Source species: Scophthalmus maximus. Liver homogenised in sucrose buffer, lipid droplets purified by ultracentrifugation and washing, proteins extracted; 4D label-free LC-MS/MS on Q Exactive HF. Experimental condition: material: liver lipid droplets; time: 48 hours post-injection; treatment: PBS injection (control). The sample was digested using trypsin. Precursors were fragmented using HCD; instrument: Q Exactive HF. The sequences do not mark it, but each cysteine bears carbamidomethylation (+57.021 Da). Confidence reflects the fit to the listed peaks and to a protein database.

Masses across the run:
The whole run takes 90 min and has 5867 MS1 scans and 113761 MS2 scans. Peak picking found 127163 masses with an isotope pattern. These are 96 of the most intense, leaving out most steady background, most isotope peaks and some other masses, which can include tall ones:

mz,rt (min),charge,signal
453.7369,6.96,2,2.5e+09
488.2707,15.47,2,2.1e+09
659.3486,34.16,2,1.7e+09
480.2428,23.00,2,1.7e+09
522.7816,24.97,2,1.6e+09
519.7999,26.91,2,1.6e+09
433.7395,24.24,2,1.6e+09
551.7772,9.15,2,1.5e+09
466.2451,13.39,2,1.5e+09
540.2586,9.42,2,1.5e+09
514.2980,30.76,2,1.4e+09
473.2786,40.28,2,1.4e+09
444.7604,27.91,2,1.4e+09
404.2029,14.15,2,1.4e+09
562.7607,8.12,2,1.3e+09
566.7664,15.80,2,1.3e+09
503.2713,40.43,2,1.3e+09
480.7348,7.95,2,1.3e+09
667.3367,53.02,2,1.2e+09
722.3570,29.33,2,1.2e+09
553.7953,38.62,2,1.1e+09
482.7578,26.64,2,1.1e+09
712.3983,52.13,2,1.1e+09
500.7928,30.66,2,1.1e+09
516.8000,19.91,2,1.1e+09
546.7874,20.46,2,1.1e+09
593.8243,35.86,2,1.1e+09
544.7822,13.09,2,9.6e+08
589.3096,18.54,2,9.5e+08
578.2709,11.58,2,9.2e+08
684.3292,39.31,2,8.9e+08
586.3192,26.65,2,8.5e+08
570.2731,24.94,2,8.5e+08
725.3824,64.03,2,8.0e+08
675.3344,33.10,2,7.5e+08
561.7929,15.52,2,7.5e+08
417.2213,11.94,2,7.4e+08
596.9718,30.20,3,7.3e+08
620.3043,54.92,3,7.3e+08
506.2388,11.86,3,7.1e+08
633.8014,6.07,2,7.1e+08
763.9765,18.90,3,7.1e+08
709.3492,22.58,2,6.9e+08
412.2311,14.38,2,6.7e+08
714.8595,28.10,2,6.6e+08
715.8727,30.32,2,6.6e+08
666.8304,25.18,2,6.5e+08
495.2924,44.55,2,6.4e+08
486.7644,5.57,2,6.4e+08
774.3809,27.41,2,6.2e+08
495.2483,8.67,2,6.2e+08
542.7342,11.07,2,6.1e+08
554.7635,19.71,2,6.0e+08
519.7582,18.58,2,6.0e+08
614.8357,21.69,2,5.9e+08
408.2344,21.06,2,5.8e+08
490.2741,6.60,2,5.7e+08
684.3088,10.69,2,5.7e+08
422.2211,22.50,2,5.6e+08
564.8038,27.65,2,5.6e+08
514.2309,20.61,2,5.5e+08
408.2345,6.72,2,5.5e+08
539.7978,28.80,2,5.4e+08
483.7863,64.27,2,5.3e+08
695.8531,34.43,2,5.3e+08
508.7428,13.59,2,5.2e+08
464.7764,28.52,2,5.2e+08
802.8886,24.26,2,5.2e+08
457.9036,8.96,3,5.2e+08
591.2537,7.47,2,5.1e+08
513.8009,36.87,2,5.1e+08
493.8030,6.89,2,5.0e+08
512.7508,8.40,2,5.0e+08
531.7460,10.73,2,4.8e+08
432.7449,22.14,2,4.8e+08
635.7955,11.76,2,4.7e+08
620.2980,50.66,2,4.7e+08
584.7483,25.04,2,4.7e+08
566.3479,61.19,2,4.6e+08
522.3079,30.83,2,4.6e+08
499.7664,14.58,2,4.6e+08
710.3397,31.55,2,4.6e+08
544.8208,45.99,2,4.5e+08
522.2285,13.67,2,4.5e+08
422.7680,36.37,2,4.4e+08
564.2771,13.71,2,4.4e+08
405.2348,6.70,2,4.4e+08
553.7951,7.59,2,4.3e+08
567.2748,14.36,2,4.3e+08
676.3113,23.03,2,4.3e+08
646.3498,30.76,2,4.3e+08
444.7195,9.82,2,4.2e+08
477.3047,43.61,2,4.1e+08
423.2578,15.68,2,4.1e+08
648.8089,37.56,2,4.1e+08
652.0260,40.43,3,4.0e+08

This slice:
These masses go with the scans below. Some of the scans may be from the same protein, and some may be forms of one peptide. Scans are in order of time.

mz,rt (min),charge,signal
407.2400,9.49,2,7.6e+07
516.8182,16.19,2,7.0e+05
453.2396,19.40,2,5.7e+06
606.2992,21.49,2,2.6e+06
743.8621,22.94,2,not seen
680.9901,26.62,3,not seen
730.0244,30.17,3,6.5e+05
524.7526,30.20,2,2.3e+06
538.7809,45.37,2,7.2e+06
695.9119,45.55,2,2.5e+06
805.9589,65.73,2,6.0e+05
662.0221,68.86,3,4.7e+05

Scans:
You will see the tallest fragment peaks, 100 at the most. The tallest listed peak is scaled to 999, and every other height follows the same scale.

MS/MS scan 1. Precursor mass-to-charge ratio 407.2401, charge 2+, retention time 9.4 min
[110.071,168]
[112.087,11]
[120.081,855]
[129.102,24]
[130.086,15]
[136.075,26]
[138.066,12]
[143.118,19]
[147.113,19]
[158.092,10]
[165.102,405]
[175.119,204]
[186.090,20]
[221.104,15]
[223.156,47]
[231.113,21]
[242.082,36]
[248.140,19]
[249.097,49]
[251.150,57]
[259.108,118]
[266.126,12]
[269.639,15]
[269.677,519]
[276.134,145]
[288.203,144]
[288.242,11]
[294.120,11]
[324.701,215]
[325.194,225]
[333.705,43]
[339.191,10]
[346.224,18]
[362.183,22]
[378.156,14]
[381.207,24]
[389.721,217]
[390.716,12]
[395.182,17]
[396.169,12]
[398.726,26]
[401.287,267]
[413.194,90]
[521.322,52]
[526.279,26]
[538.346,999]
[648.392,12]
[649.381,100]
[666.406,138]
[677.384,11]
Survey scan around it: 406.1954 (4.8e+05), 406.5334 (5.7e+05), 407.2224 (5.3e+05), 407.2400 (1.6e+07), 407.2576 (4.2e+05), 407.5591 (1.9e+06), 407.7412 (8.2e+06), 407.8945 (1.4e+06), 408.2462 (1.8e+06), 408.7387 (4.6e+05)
Peak labels: {"175.12": "y1 +R", "288.20": "y2 +L", "401.29": "y3 +L", "538.35": "y4 +H", "269.68": "y4++", "666.41": "y6 +GA", "333.71": "y6++", "276.13": "b3 +FGA", "413.19": "b4 +H", "526.28": "b5 +L", "158.09": "y1-NH3", "521.32": "y4-NH3", "649.38": "y6-NH3", "325.19": "y6-NH3++", "395.18": "b4-H2O", "248.14": "a3", "398.73": "parent-NH3++", "223.16": "internal HL-CO", "251.15": "internal HL", "266.13": "internal GAH", "110.07": "imm(H)", "112.09": "imm(R-NH3)", "120.08": "imm(F)"}
Proposed sequence: FGAHLLR [very high]
Source protein: Phosphoinositide phospholipase C (SMAX5B_016619, A0A2U9BYA5)

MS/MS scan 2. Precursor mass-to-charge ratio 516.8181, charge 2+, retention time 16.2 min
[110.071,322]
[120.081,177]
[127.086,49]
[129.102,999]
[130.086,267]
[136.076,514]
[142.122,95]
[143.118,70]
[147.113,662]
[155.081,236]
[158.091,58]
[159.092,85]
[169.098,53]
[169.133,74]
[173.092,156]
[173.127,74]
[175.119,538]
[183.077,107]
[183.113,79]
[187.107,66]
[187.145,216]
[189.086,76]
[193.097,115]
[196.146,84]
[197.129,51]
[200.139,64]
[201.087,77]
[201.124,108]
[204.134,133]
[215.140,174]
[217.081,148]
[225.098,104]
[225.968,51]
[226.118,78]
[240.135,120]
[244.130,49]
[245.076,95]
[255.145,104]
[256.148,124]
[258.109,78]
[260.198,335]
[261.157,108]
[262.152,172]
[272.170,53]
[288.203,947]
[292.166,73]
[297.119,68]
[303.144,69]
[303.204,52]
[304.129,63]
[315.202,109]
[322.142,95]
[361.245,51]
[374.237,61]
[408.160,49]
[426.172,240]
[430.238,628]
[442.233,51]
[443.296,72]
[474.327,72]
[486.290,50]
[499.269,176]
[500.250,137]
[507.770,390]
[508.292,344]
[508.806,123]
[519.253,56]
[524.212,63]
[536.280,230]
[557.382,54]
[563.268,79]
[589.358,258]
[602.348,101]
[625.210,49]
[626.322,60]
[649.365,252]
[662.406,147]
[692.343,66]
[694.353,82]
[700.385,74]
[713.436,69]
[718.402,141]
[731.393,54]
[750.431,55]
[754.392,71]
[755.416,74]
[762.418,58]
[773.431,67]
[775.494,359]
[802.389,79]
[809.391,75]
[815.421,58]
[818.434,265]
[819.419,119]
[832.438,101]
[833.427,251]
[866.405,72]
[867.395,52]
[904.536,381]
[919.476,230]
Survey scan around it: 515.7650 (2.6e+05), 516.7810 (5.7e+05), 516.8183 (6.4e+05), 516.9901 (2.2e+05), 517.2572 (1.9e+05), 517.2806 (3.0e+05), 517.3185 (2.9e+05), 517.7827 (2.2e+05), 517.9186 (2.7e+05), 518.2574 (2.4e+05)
Peak labels: {"147.11": "y1 +K", "260.20": "y2 +I", "361.25": "y3 +T", "662.41": "y6 +SIT", "775.49": "y7 +L", "904.54": "y8 +E", "773.43": "b7", "129.10": "y1-H2O", "130.09": "y1-NH3", "240.14": "b2-H2O"}
Proposed sequence: KELSITTIK [very high]
Source protein: Phosphoinositide phospholipase C (SMAX5B_016619, A0A2U9BYA5)

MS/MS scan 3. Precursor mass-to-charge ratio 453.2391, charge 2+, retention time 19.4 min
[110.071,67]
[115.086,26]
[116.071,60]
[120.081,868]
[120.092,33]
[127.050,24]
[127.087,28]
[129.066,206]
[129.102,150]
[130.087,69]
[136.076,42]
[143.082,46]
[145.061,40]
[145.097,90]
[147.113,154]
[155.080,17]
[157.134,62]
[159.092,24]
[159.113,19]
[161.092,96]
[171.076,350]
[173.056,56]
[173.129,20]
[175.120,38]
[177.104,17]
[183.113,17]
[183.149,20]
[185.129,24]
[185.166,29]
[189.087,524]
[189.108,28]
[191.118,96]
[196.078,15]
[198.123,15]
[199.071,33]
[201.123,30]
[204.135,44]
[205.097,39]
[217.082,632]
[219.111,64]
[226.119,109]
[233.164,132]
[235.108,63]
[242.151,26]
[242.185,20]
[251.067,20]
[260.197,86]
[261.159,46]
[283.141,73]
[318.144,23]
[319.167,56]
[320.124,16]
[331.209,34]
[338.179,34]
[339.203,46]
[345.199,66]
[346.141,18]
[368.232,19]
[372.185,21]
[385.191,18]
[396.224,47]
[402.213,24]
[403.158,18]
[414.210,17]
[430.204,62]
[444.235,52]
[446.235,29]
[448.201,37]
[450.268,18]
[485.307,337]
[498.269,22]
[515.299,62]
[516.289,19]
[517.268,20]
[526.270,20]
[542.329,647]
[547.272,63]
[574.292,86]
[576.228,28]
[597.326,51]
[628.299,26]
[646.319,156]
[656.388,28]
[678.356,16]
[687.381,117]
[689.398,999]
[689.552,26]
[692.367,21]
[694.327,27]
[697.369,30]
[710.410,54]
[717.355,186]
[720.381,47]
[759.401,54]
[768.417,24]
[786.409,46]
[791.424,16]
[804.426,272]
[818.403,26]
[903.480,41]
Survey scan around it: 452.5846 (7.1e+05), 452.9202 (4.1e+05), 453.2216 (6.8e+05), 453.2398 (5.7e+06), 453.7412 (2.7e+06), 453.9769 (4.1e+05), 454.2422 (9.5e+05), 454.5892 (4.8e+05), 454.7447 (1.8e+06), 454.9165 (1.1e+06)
Peak labels: {"147.11": "y1 +K", "260.20": "y2 +L", "485.31": "y4 +PQ", "542.33": "y5 +G", "689.40": "y6 +F", "345.20": "y6++", "804.43": "y7 +D", "217.08": "b2 +TD", "129.10": "y1-H2O", "130.09": "y1-NH3", "242.19": "y2-H2O", "786.41": "y7-H2O", "199.07": "b2-H2O", "346.14": "b3-H2O", "403.16": "b4-H2O", "189.09": "a2", "444.24": "parent-H2O++", "127.09": "internal GP-CO", "155.08": "internal GP", "177.10": "internal FG-CO", "198.12": "internal PQ-CO", "205.10": "internal FG", "226.12": "internal PQ", "242.15": "internal QL", "283.14": "internal GPQ", "320.12": "internal DFG", "339.20": "internal PQL", "396.22": "internal GPQL", "120.08": "imm(F)"}
Proposed sequence: TDFGPQLK [very high]
Source protein: AB hydrolase-1 domain-containing protein (bphl, A0A8D3B4Q7)

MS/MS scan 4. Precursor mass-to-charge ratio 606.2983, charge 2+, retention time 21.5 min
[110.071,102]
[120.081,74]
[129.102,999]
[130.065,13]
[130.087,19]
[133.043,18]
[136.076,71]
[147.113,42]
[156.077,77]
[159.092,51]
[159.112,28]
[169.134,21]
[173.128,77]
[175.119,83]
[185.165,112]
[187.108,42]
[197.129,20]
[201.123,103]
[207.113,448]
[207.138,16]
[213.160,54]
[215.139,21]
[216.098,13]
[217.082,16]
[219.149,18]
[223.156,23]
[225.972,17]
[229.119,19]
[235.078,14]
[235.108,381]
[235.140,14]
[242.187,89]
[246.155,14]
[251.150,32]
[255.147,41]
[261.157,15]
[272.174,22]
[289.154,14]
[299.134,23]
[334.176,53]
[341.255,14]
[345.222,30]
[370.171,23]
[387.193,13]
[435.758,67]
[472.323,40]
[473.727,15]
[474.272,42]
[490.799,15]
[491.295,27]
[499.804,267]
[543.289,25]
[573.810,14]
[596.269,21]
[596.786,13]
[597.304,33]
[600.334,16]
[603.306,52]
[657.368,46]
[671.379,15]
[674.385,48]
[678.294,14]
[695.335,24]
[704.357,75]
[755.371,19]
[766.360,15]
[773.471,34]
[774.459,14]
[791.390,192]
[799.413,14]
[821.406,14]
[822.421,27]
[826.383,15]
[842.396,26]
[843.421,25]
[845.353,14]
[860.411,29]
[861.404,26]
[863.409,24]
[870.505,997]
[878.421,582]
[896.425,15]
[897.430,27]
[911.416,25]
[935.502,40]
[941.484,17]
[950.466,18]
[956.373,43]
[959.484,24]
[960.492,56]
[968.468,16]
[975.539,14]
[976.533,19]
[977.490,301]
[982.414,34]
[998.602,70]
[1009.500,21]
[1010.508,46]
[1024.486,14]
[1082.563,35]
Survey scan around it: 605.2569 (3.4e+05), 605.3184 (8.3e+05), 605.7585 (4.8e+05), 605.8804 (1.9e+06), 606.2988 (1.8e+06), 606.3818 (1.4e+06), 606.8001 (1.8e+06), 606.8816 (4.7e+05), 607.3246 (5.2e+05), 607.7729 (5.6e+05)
Peak labels: {"175.12": "y1 +R", "345.22": "y3 +GL", "474.27": "y4 +E", "603.31": "y5 +E", "704.36": "y6 +T", "791.39": "y7 +S", "878.42": "y8 +S", "977.49": "y9 +V", "235.11": "b2 +SF", "334.18": "b3 +V", "387.19": "y7-H2O++", "860.41": "y8-H2O", "959.48": "y9-H2O", "207.11": "a2", "120.08": "imm(F)"}
Proposed sequence: SFVSSTEEGLR [very high]
Source protein: Phosphoinositide phospholipase C (SMAX5B_016619, A0A2U9BYA5)

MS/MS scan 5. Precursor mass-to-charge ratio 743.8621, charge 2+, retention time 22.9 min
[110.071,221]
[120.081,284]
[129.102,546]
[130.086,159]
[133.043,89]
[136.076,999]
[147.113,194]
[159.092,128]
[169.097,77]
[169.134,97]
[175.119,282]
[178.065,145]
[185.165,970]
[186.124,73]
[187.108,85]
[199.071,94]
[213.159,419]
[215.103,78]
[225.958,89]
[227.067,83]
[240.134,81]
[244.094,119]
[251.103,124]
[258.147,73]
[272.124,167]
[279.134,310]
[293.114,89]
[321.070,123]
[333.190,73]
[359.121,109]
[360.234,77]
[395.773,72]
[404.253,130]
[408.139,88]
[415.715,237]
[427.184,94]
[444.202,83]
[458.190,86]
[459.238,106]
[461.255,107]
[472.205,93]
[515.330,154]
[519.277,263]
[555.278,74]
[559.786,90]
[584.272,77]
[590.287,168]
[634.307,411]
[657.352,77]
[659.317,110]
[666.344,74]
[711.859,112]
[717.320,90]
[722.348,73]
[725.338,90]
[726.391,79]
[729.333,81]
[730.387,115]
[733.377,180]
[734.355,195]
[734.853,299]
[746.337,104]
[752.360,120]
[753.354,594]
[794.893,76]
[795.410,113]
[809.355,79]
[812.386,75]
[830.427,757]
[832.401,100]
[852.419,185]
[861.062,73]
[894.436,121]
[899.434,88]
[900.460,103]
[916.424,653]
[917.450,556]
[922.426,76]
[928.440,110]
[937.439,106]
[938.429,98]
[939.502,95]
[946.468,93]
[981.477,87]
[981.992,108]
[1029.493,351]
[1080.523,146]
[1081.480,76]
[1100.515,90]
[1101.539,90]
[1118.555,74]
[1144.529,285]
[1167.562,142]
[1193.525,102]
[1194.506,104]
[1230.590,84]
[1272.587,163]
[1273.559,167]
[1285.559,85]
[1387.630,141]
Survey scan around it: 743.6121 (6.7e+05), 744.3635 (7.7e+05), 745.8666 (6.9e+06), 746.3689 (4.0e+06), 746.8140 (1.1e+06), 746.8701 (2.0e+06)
Peak labels: {"175.12": "y1 +R", "333.19": "y3 +TG", "461.26": "y4 +Q", "590.29": "y5 +E", "753.35": "y6 +Y", "916.42": "y7 +Y", "1029.49": "y8 +L", "1144.53": "y9 +D", "1272.59": "y11 +GA", "1387.63": "y12 +N[+0.9840]", "215.10": "b2 +VN[+0.9840]", "272.12": "b3 +G", "458.19": "b5 +AD", "717.32": "b7-NH3", "187.11": "a2", "734.85": "parent-H2O++", "244.09": "internal N[+0.9840]GA", "359.12": "internal N[+0.9840]GAD", "136.08": "imm(Y)"}
Proposed sequence: VN[+0.9840]GADLYYEQTGR [high]
Source protein: AB hydrolase-1 domain-containing protein (bphl, A0A8D3B4Q7)

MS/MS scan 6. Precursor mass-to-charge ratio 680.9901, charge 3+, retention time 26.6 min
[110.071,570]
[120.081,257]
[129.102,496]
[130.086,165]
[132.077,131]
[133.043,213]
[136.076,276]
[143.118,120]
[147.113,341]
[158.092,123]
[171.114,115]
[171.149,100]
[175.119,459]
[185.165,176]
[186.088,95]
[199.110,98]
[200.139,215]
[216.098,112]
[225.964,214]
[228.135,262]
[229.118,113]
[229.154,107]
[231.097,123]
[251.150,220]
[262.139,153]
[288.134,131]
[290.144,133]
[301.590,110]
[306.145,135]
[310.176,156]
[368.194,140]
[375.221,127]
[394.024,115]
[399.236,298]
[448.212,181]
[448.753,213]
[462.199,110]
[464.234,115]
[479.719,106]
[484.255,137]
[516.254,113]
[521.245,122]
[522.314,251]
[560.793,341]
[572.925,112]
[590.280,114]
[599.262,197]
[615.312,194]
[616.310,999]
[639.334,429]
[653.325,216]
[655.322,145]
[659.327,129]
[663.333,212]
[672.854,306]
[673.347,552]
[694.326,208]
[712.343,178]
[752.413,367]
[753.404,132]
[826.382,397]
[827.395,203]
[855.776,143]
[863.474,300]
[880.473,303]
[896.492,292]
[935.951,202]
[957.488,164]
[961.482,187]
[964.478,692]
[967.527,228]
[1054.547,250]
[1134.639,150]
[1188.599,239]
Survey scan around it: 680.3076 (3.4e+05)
Peak labels: none
Proposed sequence: no peptide assigned

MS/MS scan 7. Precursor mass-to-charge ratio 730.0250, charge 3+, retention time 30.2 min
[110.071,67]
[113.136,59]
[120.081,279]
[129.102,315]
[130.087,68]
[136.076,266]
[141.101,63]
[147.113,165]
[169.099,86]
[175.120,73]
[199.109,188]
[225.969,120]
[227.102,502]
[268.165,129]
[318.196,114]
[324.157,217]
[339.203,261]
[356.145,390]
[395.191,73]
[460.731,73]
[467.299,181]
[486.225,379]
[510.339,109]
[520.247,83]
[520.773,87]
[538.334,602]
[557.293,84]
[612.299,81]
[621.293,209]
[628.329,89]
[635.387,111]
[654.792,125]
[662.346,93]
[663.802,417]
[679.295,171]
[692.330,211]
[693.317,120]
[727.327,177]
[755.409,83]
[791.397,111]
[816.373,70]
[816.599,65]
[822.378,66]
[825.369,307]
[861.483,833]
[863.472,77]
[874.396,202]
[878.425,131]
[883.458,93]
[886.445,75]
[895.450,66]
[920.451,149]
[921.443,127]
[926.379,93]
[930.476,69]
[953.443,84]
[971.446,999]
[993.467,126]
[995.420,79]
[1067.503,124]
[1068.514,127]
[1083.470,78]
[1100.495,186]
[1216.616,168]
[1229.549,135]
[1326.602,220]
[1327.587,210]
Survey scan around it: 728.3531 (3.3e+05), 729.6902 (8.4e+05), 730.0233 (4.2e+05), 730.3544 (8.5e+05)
Peak labels: none
Proposed sequence: unidentified

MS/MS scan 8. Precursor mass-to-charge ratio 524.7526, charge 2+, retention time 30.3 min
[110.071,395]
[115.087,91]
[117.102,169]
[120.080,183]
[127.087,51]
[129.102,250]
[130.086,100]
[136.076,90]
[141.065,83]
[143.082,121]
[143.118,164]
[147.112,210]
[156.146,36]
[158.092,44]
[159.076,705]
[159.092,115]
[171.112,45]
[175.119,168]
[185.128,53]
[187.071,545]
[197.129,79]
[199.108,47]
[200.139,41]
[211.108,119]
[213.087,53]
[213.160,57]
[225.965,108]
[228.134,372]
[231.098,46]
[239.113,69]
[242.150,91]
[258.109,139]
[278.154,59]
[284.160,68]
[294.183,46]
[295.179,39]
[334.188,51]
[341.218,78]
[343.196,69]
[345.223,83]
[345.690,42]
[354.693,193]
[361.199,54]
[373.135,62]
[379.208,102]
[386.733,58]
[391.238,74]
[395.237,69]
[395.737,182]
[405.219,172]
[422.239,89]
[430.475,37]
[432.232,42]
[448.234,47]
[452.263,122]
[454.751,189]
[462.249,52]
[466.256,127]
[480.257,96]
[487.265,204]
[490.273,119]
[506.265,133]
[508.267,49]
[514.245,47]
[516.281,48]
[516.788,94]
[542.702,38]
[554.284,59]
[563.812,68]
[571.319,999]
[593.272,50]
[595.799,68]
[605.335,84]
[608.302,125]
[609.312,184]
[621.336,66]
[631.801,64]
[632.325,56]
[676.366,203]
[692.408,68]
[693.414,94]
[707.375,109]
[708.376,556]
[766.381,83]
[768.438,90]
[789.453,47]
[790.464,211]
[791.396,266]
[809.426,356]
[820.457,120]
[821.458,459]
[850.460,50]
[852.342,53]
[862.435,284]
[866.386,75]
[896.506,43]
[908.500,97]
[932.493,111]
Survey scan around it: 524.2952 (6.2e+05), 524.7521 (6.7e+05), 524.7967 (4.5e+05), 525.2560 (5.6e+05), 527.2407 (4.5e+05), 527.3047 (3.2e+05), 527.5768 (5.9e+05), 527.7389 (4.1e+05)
Peak labels: {"147.11": "y1 +K", "278.15": "y2 +M", "391.24": "y3 +L", "506.27": "y4 +D", "605.34": "y5 +V", "676.37": "y6 +A", "791.40": "y7 +D", "862.44": "y8 +A", "187.07": "b2 +DA", "258.11": "b3 +A", "373.14": "b4 +D", "129.10": "y1-H2O", "130.09": "y1-NH3", "159.08": "a2"}
Proposed sequence: DAADAVDLMK [very high]
Source protein: AB hydrolase-1 domain-containing protein (bphl, A0A8D3B4Q7)
Probably co-isolated: VQLVADGAFK, charge 2, m/z 524.30; its peaks: b2 228.13, y2 294.18, b3 341.22, y4 422.24, y6 608.30, y7 707.38, y8 820.46

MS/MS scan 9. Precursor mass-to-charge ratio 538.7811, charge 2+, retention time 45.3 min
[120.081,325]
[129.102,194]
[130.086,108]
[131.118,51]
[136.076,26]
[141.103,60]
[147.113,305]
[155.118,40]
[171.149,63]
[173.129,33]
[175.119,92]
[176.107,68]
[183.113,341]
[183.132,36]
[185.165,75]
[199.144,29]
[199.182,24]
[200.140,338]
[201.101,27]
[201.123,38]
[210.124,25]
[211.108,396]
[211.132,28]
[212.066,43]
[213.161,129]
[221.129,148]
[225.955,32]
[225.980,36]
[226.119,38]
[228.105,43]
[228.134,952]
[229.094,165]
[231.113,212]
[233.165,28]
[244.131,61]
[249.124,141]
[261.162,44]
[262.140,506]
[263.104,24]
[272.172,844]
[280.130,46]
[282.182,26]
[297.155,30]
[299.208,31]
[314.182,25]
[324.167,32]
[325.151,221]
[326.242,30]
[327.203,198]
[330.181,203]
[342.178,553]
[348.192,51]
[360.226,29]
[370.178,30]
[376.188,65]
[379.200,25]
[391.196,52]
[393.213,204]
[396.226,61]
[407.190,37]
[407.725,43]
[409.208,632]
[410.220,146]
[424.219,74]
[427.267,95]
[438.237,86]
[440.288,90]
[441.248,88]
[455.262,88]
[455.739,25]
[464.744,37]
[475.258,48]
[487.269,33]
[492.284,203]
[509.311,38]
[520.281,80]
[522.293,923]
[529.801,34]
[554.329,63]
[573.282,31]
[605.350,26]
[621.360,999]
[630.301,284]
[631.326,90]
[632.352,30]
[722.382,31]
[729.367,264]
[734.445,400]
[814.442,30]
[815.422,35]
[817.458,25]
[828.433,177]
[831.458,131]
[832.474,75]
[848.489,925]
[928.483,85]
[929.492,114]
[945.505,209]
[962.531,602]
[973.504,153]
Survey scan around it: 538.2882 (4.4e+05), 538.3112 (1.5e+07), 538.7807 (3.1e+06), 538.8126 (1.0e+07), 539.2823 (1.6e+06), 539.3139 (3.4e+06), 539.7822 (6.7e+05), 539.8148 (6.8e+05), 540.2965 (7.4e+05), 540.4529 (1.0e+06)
Peak labels: {"175.12": "y1 +R", "272.17": "y2 +P", "573.28": "y4 +WD", "630.30": "y5 +G", "729.37": "y6 +V", "828.43": "y7 +V", "929.49": "y8 +T", "249.12": "b2 +FT", "348.19": "b3 +V", "370.18": "y3-NH3", "231.11": "b2-H2O", "330.18": "b3-H2O", "221.13": "a2", "120.08": "imm(F)"}
Proposed sequence: FTVVGWDPR [very high]
Source protein: AB hydrolase-1 domain-containing protein (bphl, A0A8D3B4Q7)
Probably co-isolated: LNNLVLFDK, charge 2, m/z 538.31; its peaks: y1 147.11, b2 228.13, y2 262.14, b3 342.18, y3 409.21, b4 455.26, y4 522.29, b5 554.33, y5 621.36, y6 734.45, y7 848.49, y8 962.53

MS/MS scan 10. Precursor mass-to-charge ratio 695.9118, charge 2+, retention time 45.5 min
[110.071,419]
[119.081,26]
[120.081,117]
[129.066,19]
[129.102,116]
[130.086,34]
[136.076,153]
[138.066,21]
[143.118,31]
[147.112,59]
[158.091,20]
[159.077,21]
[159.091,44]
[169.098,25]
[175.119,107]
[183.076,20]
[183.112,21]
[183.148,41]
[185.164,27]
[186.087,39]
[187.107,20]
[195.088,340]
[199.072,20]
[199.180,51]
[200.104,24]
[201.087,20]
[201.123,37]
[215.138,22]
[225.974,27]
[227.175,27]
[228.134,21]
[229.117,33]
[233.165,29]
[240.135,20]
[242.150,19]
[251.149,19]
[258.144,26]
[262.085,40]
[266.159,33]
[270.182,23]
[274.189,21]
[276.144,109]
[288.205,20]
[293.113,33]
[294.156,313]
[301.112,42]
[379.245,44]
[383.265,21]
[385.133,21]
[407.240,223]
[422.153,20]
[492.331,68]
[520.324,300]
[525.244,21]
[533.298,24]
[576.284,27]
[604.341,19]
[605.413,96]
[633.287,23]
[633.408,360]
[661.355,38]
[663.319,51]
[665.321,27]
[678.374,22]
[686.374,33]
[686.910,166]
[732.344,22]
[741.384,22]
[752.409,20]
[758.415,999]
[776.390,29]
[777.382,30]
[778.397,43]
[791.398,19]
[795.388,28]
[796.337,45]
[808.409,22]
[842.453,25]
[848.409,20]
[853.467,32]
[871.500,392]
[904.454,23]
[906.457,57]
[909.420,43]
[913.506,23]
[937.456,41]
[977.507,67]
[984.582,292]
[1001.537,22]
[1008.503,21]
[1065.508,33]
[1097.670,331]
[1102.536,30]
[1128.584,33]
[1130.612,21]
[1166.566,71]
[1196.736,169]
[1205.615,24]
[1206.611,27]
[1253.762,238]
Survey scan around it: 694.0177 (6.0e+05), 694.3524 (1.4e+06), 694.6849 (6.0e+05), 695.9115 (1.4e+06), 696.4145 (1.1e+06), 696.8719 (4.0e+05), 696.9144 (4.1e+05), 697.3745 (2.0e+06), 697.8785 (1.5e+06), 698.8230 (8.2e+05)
Peak labels: {"175.12": "y1 +R", "604.34": "y6", "758.42": "y8 +PG", "871.50": "y9 +L", "984.58": "y10 +L", "1097.67": "y11 +L", "1196.74": "y12 +V", "1253.76": "y13 +G", "195.09": "b2 +HG", "294.16": "b3 +V", "407.24": "b4 +L", "520.32": "b5 +L", "633.41": "b6 +L", "158.09": "y1-NH3", "741.38": "y8-NH3", "276.14": "b3-H2O", "266.16": "a3", "379.25": "a4", "492.33": "a5", "605.41": "a6", "686.91": "parent-H2O++", "129.07": "internal GA", "240.14": "internal LGS-H2O", "242.15": "internal GAL", "258.14": "internal LGS", "270.18": "internal GVL", "383.27": "internal GVLL", "110.07": "imm(H)"}
Proposed sequence: HGVLLLPGALGSTR [very high]
Source protein: AB hydrolase-1 domain-containing protein (bphl, A0A8D3B4Q7)
Probably co-isolated: IITGVLWNM[+15.9949]SSR, charge 2, m/z 696.87; its peaks: b2 227.18, y6 796.34, y7 909.42, y9 1065.51, y10 1166.57

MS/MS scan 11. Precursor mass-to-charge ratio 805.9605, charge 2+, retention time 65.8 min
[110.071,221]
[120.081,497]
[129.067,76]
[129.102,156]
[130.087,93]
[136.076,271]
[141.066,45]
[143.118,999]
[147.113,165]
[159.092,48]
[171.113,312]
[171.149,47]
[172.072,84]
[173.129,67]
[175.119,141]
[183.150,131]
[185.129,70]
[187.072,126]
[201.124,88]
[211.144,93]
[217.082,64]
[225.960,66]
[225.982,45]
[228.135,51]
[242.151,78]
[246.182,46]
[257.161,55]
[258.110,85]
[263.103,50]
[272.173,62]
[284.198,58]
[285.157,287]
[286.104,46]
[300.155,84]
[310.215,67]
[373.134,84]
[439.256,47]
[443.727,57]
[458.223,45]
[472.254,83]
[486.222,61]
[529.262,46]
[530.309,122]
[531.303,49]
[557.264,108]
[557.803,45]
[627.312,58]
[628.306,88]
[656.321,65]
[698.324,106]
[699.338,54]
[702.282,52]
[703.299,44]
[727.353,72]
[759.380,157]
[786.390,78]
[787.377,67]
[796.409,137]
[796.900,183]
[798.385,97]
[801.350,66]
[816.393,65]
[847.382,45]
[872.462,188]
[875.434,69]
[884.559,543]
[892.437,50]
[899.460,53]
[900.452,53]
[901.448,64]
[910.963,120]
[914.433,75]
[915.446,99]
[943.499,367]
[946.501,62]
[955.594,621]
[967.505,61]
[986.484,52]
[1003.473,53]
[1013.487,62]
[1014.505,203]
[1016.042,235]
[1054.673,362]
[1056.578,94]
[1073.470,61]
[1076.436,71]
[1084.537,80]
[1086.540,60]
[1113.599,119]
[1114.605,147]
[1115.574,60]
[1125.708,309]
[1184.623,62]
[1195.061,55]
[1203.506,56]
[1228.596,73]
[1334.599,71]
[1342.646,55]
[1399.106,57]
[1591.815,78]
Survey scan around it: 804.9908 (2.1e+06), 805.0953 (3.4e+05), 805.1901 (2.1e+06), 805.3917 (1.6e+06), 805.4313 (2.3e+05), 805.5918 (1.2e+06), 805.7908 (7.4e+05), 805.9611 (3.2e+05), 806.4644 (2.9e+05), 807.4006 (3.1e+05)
Peak labels: {"175.12": "y1 +R", "884.56": "y8", "955.59": "y9 +A", "1054.67": "y10 +V", "1125.71": "y11 +A", "187.07": "b2 +GE", "258.11": "b3 +A", "373.13": "b4 +D", "486.22": "b5 +L", "557.26": "b6 +A", "656.32": "b7 +V", "727.35": "b8 +A", "458.22": "a5", "529.26": "a6", "242.15": "internal AVA", "284.20": "internal LAV", "300.16": "internal ADL"}
Proposed sequence: GEADLAVAPLTITAIR [very high]
Source protein: Phosphoinositide phospholipase C (SMAX5B_016619, A0A2U9BYA5)

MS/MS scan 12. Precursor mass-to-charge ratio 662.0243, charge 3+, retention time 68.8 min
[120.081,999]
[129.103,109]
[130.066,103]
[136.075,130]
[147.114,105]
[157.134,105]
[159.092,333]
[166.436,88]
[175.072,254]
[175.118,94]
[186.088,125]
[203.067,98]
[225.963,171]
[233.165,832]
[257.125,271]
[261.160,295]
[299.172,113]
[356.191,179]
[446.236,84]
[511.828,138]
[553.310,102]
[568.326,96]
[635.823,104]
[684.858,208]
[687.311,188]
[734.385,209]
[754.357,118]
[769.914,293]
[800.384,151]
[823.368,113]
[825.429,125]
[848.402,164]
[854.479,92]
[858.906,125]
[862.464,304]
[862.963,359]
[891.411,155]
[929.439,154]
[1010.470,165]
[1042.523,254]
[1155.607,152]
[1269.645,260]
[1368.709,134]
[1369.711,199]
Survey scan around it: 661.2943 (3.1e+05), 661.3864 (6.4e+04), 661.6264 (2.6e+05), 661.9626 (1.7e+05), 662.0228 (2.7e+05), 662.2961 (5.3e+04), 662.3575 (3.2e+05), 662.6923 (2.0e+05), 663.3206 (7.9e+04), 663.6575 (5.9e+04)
Peak labels: {"147.11": "y1 +K", "687.31": "y7", "800.38": "y8 +L", "929.44": "y9 +E", "1042.52": "y10 +L", "1155.61": "y11 +L", "1269.65": "y12 +N", "1368.71": "y13 +V", "684.86": "y13++", "734.39": "y14++ +V", "769.91": "y15++ +A", "862.46": "y17++ +GQ", "261.16": "b2 +FL", "446.24": "b4 +GQ", "129.10": "y1-H2O", "825.43": "y16-NH3++", "233.17": "a2", "175.07": "internal DS-CO", "186.09": "internal GQ", "203.07": "internal DS", "257.13": "internal GQA", "299.17": "internal LGQ", "356.19": "internal GQAV", "120.08": "imm(F)", "862.96": "y17++ 13C", "1369.71": "y13 13C"}
Proposed sequence: FLGQAVVNLLELHDSGSGK [very high]
Source protein: Rab11 family-interacting protein 1-like (rab11fip1a, A0A8D3A0Q9)

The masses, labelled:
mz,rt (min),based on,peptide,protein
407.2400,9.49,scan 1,FGAHLLR,Phosphoinositide phospholipase C (A0A2U9BYA5)
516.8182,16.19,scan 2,KELSITTIK,Phosphoinositide phospholipase C (A0A2U9BYA5)
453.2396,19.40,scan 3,TDFGPQLK,bphl
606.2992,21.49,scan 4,SFVSSTEEGLR,Phosphoinositide phospholipase C (A0A2U9BYA5)
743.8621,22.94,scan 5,VN[+0.9840]GADLYYEQTGR,bphl
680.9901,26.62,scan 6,unlabelled,-
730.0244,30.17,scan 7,unlabelled,-
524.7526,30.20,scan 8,DAADAVDLMK,bphl
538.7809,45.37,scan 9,FTVVGWDPR,bphl
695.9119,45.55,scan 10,HGVLLLPGALGSTR,bphl
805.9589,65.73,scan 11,GEADLAVAPLTITAIR,Phosphoinositide phospholipase C (A0A2U9BYA5)
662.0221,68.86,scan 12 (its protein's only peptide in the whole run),FLGQAVVNLLELHDSGSGK,rab11fip1a (rests on one peptide)

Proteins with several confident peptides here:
- Scans 1, 2, 4 and 11: 4 peptides of Phosphoinositide phospholipase C (SMAX5B_016619, A0A2U9BYA5). These scans cover residues 981-987, 1644-1652, 1712-1727 and 1911-1921 of its 2081 residues.
- Scans 3, 5, 8, 9 and 10: 5 peptides of AB hydrolase-1 domain-containing protein (bphl, A0A8D3B4Q7). These scans cover residues 35-47, 50-71, 78-86 and 106-115 of its 281 residues.